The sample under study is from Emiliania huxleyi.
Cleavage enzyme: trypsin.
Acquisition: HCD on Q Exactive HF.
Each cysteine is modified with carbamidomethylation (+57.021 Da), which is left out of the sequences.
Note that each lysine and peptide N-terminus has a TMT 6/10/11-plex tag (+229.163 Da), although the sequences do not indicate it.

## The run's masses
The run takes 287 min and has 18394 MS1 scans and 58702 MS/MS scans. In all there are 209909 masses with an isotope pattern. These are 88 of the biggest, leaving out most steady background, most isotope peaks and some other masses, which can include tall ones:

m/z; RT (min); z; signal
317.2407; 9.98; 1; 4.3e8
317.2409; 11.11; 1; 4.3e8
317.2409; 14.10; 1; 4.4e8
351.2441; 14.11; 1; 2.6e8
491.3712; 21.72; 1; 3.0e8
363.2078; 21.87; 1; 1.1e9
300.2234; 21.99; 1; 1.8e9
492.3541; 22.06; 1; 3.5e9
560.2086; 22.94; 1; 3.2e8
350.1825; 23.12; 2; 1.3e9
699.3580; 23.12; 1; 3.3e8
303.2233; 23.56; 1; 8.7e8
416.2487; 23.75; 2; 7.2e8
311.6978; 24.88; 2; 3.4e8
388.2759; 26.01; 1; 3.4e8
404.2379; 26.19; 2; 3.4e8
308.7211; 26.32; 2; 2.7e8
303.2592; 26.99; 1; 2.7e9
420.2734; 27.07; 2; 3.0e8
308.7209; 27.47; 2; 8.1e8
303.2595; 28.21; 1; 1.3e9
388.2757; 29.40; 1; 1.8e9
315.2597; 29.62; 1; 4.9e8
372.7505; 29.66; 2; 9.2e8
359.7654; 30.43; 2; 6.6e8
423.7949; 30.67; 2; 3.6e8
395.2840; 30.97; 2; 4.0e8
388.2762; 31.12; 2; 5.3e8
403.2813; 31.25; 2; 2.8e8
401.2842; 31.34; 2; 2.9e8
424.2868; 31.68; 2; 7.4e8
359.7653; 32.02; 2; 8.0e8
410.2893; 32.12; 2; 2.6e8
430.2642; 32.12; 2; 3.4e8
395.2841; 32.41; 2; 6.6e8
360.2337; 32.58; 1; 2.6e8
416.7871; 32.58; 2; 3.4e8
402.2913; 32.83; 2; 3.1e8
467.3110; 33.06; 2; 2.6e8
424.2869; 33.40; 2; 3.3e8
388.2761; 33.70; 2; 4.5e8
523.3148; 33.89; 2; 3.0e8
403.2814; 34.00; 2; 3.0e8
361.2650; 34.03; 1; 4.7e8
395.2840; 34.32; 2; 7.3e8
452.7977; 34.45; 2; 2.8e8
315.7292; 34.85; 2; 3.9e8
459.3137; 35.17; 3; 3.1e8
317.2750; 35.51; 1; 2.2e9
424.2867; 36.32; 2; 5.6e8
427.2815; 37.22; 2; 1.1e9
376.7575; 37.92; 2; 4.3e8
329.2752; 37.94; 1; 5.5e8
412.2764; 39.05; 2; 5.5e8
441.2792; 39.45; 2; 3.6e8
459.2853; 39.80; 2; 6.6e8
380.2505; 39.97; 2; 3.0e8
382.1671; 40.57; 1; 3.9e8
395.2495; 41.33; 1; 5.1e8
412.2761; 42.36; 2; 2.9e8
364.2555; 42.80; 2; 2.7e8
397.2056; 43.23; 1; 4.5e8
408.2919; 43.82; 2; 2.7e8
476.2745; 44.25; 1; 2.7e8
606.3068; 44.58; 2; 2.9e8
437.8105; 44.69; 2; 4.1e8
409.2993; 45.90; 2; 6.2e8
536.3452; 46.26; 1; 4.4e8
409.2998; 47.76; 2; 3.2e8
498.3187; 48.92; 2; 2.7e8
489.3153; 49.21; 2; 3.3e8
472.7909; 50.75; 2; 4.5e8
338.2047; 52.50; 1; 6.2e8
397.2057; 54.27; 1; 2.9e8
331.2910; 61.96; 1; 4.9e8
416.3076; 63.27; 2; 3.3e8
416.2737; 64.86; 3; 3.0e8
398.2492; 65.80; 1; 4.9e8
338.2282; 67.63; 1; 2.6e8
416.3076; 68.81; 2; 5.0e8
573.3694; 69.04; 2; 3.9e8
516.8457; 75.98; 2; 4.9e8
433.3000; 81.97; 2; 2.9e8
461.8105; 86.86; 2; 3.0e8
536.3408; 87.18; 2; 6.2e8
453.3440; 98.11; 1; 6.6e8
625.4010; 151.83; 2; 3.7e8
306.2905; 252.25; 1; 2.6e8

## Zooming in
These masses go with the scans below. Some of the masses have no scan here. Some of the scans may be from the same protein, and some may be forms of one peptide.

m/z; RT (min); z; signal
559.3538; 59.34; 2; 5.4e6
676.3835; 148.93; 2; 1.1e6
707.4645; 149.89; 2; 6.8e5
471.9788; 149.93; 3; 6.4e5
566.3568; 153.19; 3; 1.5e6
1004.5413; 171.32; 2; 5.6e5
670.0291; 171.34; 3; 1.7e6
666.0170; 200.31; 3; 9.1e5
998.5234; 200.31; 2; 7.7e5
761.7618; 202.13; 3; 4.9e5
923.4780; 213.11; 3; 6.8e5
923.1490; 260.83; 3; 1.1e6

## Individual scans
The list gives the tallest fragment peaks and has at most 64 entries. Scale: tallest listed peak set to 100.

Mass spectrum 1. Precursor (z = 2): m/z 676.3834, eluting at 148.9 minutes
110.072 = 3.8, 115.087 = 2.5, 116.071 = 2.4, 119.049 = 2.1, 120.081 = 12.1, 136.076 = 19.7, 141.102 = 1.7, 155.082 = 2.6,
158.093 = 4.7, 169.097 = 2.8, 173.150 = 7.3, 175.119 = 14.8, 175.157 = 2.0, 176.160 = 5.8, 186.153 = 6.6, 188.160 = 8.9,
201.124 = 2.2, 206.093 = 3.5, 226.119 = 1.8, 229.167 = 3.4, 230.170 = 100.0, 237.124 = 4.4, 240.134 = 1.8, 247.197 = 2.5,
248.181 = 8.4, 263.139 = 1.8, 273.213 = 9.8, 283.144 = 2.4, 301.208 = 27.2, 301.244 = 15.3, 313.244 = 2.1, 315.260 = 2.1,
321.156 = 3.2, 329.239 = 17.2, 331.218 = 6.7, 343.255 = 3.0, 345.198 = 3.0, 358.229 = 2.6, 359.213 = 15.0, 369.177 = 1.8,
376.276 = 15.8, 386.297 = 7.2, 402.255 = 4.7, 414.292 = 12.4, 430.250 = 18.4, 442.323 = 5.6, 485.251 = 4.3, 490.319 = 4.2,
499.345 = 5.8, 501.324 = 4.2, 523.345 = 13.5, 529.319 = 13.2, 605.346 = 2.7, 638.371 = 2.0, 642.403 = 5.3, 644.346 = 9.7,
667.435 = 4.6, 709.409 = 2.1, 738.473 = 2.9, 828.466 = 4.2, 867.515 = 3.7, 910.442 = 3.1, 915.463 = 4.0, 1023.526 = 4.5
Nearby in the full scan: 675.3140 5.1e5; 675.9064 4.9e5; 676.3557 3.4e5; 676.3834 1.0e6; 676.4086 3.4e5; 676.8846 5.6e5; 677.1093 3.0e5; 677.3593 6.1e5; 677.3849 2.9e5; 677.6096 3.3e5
Assigned peaks:
y1	175.119
y3	485.251
y8	910.442
y9	1023.526
b1	329.239
b2	442.323
b3	499.345
b5	667.435
b6	738.473
b7	867.515
y1-NH3	158.093
y2-NH3	321.156
a1	301.244
int GPA	226.119
int PAA	240.134
int PAAE	369.177
imm. F	120.081
imm. Y	136.076
intact tag	230.170
Assignment: VLGPAAEFYR
Confidence: confident
From: PCI domain-containing protein (EMIHUDRAFT_442322, R1D660)
Looks chimeric with: EAVLADFK [z=2] - y1 376.276, b2 430.250, y2 523.345, b3 529.319, y3 638.371, b4 642.403, y4 709.409, b6 828.466

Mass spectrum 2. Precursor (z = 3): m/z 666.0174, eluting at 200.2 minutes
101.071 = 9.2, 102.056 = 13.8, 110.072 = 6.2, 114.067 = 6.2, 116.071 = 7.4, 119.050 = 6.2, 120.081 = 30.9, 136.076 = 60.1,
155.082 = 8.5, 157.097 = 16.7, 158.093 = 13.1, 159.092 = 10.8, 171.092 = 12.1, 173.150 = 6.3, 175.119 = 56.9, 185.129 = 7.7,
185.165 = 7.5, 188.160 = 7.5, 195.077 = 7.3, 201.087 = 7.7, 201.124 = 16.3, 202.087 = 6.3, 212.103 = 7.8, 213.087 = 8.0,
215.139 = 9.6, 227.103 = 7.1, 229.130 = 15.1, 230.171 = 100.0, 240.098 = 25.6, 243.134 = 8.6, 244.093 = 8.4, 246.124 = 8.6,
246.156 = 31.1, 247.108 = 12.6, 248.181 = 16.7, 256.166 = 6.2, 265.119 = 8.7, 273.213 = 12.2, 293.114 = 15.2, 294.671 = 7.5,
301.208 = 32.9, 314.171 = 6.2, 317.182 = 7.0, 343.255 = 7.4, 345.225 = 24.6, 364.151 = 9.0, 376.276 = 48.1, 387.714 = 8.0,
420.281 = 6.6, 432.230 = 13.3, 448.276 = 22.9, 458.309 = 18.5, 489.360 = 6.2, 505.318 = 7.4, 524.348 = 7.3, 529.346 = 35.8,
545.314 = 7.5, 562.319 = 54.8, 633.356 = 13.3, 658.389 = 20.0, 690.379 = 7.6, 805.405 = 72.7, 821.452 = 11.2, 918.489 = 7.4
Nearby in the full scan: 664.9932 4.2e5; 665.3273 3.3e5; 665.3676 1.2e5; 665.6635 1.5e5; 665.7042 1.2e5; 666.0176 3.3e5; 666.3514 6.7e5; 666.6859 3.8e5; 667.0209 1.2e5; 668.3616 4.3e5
Assigned peaks:
y1	175.119
y2	246.156
y3	345.225
y4	458.309
y5	529.346
y6	658.389
y7	821.452
b1	301.208
b2	448.276
b3	562.319
b4	633.356
b5	690.379
b6	805.405
b7	918.489
y1-NH3	158.093
y2-NH3	229.130
a1	273.213
a2	420.281
int AL	185.129
int EA	201.087
int IE-CO	215.139
int IE	243.134
int AGD	244.093
int YE-CO	265.119
int YE	293.114
int EAL	314.171
int YEA	364.151
imm. Q	101.071
imm. E	102.056
imm. F	120.081
imm. Y	136.076
intact tag	230.171
Assignment: AFNAGDIEQYEALVAR
Confidence: confident
From: PCI domain-containing protein (EMIHUDRAFT_442322, R1D660)

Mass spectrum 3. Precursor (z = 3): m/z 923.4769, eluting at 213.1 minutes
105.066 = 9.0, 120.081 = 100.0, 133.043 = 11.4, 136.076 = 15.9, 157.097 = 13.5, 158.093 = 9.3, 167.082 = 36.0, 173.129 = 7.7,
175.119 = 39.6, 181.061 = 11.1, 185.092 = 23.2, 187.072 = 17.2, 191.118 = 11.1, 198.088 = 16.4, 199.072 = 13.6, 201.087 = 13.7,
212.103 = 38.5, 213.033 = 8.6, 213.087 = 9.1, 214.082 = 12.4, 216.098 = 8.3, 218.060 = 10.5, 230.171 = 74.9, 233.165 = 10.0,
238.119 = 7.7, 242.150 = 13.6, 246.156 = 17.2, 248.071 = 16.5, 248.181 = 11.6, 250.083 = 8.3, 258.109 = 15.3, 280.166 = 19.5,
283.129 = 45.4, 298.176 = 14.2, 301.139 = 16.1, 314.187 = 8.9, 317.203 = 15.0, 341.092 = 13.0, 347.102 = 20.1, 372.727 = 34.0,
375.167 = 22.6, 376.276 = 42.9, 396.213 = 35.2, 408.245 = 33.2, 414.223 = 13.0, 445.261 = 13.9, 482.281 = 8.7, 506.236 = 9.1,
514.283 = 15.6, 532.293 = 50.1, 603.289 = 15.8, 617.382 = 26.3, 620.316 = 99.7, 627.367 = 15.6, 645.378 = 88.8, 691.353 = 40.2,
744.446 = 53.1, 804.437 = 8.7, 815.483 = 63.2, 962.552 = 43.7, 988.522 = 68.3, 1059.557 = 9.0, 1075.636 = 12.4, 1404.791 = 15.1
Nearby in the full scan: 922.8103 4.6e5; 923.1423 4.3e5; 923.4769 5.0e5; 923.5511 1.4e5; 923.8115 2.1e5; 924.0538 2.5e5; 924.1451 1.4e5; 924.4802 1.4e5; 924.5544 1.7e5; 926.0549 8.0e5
Assigned peaks:
y1	175.119
y2	246.156
y5	620.316
y6	691.353
y7	804.437
y9	988.522
y10	1059.557
b1	317.203
b2	445.261
b3	532.293
b4	645.378
b5	744.446
b6	815.483
b7	962.552
b8	1075.636
y1-NH3	158.093
y4-NH3	506.236
y5-NH3	603.289
b3-H2O	514.283
b4-H2O	627.367
a4	617.382
int PS-CO	157.097
int PS-H2O	167.082
int PS	185.092
int GE	187.072
int QS-H2O	198.088
int EA	201.087
int PN	212.103
int QS	216.098
int CG	218.060
int LQ	242.150
int SC	248.071
int GEA	258.109
int PSL-H2O	280.166
int PSL	298.176
int CGE	347.102
int PNY	375.167
imm. F	120.081
imm. C(cam)	133.043
imm. Y	136.076
intact tag	230.171
Assignment: SQSIVAFLQSCGEAAPSLAPNYAR with an M+2 precursor
Confidence: confident
From: PCI domain-containing protein (EMIHUDRAFT_442322, R1D660)

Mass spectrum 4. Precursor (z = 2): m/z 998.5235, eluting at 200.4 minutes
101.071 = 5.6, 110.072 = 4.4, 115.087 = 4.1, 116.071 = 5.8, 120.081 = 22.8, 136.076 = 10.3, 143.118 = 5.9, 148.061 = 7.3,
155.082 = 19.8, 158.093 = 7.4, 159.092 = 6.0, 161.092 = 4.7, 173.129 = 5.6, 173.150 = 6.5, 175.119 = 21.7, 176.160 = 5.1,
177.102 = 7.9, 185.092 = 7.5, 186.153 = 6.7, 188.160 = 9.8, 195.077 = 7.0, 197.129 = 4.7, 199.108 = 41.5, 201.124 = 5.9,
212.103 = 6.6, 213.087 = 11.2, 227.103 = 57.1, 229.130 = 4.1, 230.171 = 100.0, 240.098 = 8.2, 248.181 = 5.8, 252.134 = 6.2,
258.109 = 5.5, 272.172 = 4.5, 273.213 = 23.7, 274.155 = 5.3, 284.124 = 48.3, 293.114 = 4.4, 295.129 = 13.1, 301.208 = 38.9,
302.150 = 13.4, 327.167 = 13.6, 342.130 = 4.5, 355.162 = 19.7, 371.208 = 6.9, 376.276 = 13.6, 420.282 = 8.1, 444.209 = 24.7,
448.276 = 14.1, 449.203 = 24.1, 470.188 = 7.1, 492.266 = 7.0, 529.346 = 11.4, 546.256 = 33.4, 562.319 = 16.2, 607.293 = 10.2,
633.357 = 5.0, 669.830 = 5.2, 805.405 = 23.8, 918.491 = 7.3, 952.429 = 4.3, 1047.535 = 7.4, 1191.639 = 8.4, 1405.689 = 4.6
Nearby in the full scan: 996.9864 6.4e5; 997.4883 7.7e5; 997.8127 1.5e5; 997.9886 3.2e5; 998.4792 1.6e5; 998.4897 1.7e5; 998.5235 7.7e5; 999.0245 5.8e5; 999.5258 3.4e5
The same neutral mass as scan 2, in a different charge state and at about the same time. Recurring here: scan 2's b1, b2, b3, b4, b6, b7, y1 and y5.
Assigned peaks:
y1	175.119
y5	529.346
y10	1191.639
b1	301.208
b2	448.276
b3	562.319
b4	633.357
b6	805.405
b7	918.491
b8	1047.535
y1-NH3	158.093
y2-NH3	229.130
a1	273.213
a2	420.282
imm. Q	101.071
imm. F	120.081
imm. Y	136.076
intact tag	230.171
Assignment: AFNAGDIEQYEALVAR
Confidence: confident
From: PCI domain-containing protein (EMIHUDRAFT_442322, R1D660)

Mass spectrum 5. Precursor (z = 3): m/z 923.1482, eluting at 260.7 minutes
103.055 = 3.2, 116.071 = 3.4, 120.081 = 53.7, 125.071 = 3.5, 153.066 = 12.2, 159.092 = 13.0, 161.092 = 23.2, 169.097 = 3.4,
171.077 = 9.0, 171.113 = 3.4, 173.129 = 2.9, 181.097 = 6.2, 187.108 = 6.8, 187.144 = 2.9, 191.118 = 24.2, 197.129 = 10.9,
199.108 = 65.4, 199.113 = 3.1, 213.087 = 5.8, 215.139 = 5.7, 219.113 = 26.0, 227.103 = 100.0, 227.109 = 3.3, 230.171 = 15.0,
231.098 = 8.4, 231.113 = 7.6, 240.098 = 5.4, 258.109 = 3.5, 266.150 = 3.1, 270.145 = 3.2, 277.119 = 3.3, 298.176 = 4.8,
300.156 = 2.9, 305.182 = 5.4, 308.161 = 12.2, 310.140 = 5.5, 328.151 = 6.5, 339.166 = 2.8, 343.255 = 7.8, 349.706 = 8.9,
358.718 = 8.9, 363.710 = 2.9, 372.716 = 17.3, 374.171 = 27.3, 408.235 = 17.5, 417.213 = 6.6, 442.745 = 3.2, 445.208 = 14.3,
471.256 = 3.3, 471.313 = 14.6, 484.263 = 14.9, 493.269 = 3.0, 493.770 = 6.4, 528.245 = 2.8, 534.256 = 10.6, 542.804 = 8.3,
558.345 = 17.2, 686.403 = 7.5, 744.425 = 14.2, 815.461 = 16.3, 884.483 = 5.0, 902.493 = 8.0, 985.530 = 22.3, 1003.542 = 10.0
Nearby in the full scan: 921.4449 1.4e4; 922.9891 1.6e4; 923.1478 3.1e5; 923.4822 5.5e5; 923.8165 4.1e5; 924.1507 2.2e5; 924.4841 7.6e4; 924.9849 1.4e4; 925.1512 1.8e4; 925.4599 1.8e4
Assigned peaks:
y2	161.092
y3	308.161
y5	534.256
b1	343.255
b2	471.313
b3	558.345
b4	744.425
b5	815.461
b6	902.493
b7	1003.542
b6-H2O	884.483
b7-H2O	985.530
int LDA	300.156
int TPE-H2O	310.140
int TPE	328.151
int PEF	374.171
int PEFA	445.208
imm. F	120.081
imm. W	159.092
intact tag	230.171
Assignment: LQSWASTVSSTLTELDALTPEFAA
Confidence: fairly confident
From: PCI domain-containing protein (EMIHUDRAFT_442322, R1D660)

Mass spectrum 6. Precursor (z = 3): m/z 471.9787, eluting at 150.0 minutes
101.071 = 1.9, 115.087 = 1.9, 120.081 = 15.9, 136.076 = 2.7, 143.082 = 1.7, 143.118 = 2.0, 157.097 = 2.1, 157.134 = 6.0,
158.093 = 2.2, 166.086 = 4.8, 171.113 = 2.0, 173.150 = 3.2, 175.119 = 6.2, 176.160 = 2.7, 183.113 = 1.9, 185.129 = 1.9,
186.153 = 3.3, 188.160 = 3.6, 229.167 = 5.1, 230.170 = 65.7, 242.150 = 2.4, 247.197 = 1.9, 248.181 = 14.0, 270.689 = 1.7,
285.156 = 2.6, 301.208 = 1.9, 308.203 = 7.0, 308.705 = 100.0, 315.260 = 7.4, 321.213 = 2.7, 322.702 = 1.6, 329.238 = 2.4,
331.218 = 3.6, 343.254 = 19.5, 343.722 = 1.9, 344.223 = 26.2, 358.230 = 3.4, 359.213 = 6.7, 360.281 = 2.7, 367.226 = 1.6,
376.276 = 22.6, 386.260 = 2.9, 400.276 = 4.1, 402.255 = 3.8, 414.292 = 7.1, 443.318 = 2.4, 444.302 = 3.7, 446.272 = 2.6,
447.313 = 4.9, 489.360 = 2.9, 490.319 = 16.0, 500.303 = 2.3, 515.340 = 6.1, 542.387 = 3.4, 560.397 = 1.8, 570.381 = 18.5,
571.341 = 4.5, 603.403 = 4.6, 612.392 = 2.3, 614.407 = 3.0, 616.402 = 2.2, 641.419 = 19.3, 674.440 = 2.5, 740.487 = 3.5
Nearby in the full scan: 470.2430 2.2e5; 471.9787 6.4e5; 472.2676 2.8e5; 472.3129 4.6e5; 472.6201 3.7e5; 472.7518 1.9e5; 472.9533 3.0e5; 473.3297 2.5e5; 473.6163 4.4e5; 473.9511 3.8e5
Assigned peaks:
y1	376.276
y2	490.319
y3	603.403
y4	674.440
b1	343.254
b3	570.381
b4	641.419
b5	740.487
a1	315.260
a2	443.318
a3	542.387
int AVA	242.150
imm. Q	101.071
intact tag	230.170
Assignment: IQVAVALNK
Confidence: confident
From: PCI domain-containing protein (EMIHUDRAFT_442322, R1D660)

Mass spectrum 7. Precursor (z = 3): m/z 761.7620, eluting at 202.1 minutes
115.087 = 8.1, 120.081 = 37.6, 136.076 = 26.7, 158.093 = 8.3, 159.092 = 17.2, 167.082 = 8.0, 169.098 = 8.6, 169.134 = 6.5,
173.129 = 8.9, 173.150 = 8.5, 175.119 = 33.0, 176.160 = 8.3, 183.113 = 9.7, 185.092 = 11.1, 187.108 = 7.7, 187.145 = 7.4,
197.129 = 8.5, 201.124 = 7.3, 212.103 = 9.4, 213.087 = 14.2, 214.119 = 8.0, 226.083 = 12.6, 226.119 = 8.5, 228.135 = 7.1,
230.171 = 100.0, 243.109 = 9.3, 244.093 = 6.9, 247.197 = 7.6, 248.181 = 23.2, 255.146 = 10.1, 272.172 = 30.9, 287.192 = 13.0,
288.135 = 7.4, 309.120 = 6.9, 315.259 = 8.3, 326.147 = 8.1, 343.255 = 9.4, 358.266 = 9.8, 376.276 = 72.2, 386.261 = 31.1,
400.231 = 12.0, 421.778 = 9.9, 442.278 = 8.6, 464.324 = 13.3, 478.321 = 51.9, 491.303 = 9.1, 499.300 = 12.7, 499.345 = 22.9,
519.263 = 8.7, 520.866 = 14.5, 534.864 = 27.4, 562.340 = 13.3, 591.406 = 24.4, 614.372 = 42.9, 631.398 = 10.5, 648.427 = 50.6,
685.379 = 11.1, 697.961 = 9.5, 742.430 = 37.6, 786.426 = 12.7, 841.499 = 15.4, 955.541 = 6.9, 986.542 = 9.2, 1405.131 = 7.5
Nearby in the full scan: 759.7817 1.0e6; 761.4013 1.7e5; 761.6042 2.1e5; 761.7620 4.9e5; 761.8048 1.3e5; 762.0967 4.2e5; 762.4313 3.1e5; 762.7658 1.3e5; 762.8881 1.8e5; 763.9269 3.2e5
Assigned peaks:
y1	175.119
y2	272.172
y3	400.231
y4	499.300
y5	685.379
y6	786.426
y8	986.542
b1	287.192
b2	386.261
b3	499.345
b4	614.372
b5	742.430
b6	841.499
b7	955.541
y1-NH3	158.093
y2-NH3	255.146
a2	358.266
imm. W	159.092
intact tag	230.171
Assignment: GVIDQVNQTLTVTWVQPR
Confidence: confident
From: PCI domain-containing protein (EMIHUDRAFT_442322, R1D660)

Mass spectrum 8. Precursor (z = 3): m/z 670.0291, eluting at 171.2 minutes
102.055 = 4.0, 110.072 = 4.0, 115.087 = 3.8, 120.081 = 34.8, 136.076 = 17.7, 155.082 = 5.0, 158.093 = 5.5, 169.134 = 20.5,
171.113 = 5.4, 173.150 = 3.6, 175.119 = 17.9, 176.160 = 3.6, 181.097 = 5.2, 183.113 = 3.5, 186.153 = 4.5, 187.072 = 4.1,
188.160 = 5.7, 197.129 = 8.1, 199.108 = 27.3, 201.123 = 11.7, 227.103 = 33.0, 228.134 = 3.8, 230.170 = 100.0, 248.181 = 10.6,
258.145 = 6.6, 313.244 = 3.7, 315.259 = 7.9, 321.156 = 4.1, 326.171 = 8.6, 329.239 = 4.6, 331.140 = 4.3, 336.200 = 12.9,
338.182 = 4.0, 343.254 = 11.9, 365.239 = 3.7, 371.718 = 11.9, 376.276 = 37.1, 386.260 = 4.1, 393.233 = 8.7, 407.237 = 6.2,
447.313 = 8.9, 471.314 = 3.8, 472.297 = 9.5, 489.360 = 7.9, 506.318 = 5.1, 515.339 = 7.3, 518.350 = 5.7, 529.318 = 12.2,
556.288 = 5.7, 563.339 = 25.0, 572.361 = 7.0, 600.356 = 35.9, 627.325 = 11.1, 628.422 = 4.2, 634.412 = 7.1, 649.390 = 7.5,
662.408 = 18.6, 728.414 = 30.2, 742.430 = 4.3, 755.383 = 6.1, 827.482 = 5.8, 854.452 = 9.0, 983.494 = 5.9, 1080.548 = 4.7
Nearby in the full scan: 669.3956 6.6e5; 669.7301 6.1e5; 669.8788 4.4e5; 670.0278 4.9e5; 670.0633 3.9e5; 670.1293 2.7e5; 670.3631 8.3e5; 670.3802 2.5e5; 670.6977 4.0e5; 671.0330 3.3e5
Assigned peaks:
y1	175.119
y2	338.182
y4	556.288
y5	627.325
y6	755.383
y7	854.452
y8	983.494
y9	1080.548
b1	343.254
b2	472.297
b3	529.318
b4	600.356
b6	728.414
b7	827.482
y1-NH3	158.093
y2-NH3	321.156
a1	315.259
a4	572.361
int AGV	228.134
int GVT	258.145
int PEV	326.171
imm. E	102.055
imm. F	120.081
imm. Y	136.076
intact tag	230.170
Assignment: IEGAAGVTPEVQAAFYR
Confidence: confident
From: PCI domain-containing protein (EMIHUDRAFT_442322, R1D660)

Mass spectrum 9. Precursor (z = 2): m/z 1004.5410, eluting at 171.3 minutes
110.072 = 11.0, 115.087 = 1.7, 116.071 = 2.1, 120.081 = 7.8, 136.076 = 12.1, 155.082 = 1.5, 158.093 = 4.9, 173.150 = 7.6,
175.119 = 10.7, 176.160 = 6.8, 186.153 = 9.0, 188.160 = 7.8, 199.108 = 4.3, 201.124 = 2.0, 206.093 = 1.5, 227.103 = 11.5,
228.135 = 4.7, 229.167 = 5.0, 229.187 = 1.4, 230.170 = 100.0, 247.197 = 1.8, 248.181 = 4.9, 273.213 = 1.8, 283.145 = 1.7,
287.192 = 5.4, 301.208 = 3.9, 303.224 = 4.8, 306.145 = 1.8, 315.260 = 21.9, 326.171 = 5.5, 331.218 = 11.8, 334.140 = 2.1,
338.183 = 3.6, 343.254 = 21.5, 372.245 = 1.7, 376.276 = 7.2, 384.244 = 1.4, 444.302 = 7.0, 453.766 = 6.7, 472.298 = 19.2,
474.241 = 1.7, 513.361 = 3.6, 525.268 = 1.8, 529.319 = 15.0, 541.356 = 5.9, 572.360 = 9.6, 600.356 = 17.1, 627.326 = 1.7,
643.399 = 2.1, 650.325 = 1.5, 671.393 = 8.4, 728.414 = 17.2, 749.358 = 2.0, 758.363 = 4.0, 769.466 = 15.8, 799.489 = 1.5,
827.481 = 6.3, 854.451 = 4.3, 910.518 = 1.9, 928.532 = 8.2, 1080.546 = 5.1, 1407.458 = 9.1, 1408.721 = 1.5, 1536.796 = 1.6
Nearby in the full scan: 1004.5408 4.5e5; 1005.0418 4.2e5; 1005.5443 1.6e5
Same neutral mass as scan 8, at another charge and at about the same time. Shared peaks include that scan's b4, b6, b7, y1, y2, y5, y7 and y9.
Assigned peaks:
y1	175.119
y2	338.183
y5	627.326
y7	854.451
y9	1080.546
y13	1408.721
b1	343.254
b2	472.298
b3	529.319
b4	600.356
b5	671.393
b6	728.414
b7	827.481
b8	928.532
y1-NH3	158.093
b8-H2O	910.518
a1	315.260
a2	444.302
a4	572.360
a5	643.399
a7	799.489
int AGV	228.135
int PEV	326.171
int PEVQA	525.268
imm. F	120.081
imm. Y	136.076
intact tag	230.170
Assignment: IEGAAGVTPEVQAAFYR
Confidence: confident
From: PCI domain-containing protein (EMIHUDRAFT_442322, R1D660)

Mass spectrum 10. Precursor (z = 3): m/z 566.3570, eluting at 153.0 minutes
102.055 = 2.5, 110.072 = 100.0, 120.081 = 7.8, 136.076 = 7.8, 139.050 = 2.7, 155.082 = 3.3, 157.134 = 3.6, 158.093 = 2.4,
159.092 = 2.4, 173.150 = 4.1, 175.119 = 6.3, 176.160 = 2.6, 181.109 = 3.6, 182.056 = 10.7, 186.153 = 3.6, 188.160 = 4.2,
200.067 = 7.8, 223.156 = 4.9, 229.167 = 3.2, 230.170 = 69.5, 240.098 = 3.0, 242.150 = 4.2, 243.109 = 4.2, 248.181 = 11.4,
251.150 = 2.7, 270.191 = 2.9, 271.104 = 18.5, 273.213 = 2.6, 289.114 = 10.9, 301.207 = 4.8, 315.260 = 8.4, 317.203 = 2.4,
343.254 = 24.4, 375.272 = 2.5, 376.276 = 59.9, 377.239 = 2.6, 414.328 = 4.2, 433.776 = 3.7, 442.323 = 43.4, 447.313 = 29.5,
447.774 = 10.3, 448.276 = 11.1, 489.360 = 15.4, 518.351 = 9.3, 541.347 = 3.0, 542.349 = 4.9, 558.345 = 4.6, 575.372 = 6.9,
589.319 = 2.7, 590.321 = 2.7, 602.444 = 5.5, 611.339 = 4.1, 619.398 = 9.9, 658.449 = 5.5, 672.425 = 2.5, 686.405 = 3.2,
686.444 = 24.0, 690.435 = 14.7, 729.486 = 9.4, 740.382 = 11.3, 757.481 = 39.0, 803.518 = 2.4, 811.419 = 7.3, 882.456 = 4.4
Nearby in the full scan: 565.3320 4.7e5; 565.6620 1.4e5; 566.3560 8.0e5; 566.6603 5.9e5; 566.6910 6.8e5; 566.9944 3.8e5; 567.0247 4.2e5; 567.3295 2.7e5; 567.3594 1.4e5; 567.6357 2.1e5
Assigned peaks:
y1	376.276
y2	447.313
y3	518.351
y4	619.398
y5	690.435
y6	803.518
b1	343.254
b2	442.323
b4	686.444
b5	757.481
b6^2+	447.774
y5-H2O	672.425
a1	315.260
a2	414.328
a4	658.449
a5	729.486
int HI-CO	223.156
int HI	251.150
imm. H	110.072
imm. F	120.081
intact tag	230.170
Assignment: IVPFAHIATAAK
Confidence: confident
From: PCI domain-containing protein (EMIHUDRAFT_442322, R1D660)
Looks chimeric with: AFYEAALQQAK [z=3] - b2 448.276, y3 575.372, b3 611.339, b4 740.382, b5 811.419, b6 882.456

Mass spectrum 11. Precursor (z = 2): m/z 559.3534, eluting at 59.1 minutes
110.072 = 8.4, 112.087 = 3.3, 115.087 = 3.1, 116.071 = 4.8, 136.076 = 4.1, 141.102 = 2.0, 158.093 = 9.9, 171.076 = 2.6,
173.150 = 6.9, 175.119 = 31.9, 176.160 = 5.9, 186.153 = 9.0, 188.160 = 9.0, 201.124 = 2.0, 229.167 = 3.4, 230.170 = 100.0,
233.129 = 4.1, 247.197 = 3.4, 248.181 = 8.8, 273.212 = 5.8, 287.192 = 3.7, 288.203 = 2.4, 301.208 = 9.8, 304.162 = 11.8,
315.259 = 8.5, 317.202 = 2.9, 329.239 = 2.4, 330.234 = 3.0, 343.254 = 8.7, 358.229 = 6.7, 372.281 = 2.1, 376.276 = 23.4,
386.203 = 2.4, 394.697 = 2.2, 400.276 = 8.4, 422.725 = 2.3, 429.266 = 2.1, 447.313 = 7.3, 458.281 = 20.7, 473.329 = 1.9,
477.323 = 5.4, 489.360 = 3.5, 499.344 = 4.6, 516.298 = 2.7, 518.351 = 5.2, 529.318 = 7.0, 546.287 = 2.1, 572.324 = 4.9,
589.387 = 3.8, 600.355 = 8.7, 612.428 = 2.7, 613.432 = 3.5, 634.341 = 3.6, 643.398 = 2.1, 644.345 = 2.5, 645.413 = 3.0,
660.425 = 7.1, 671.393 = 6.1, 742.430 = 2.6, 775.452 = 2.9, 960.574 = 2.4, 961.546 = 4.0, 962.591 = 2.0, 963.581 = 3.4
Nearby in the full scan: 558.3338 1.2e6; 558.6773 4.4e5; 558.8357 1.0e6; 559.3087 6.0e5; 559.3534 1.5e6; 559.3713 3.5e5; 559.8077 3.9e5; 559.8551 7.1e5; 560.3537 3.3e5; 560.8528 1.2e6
Assigned peaks:
y1	376.276
y2	447.313
y3	518.351
y4	589.387
y5	660.425
y6	775.452
b1	343.254
b2	458.281
b3	529.318
b4	600.355
b5	671.393
b6	742.430
y5-NH3	643.398
a1	315.259
intact tag	230.170
Assignment: LDAAAAK
Confidence: fairly confident
From: PCI domain-containing protein (EMIHUDRAFT_442322, R1D660)

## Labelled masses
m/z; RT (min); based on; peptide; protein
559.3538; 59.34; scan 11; LDAAAAK; PCI domain-containing protein (R1D660)
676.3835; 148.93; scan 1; VLGPAAEFYR; PCI domain-containing protein (R1D660)
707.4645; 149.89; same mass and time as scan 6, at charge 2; IQVAVALNK; PCI domain-containing protein (R1D660)
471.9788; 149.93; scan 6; IQVAVALNK; PCI domain-containing protein (R1D660)
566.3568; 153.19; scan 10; IVPFAHIATAAK; PCI domain-containing protein (R1D660)
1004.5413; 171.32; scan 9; IEGAAGVTPEVQAAFYR; PCI domain-containing protein (R1D660)
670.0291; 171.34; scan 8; IEGAAGVTPEVQAAFYR; PCI domain-containing protein (R1D660)
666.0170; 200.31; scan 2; AFNAGDIEQYEALVAR; PCI domain-containing protein (R1D660)
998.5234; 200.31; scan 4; AFNAGDIEQYEALVAR; PCI domain-containing protein (R1D660)
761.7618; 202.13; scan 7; GVIDQVNQTLTVTWVQPR; PCI domain-containing protein (R1D660)
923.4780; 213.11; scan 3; SQSIVAFLQSCGEAAPSLAPNYAR with an M+2 precursor; PCI domain-containing protein (R1D660)
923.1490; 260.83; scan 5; LQSWASTVSSTLTELDALTPEFAA; PCI domain-containing protein (R1D660)

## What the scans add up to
- Scans 1, 2, 3, 4, 5, 6, 7, 8, 9, 10 and 11: 9 peptides of PCI domain-containing protein (EMIHUDRAFT_442322, R1D660). These scans cover residues 5-28, 81-89, 138-161, 169-178, 243-258, 300-311, 332-349 and 363-386 of its 386 residues.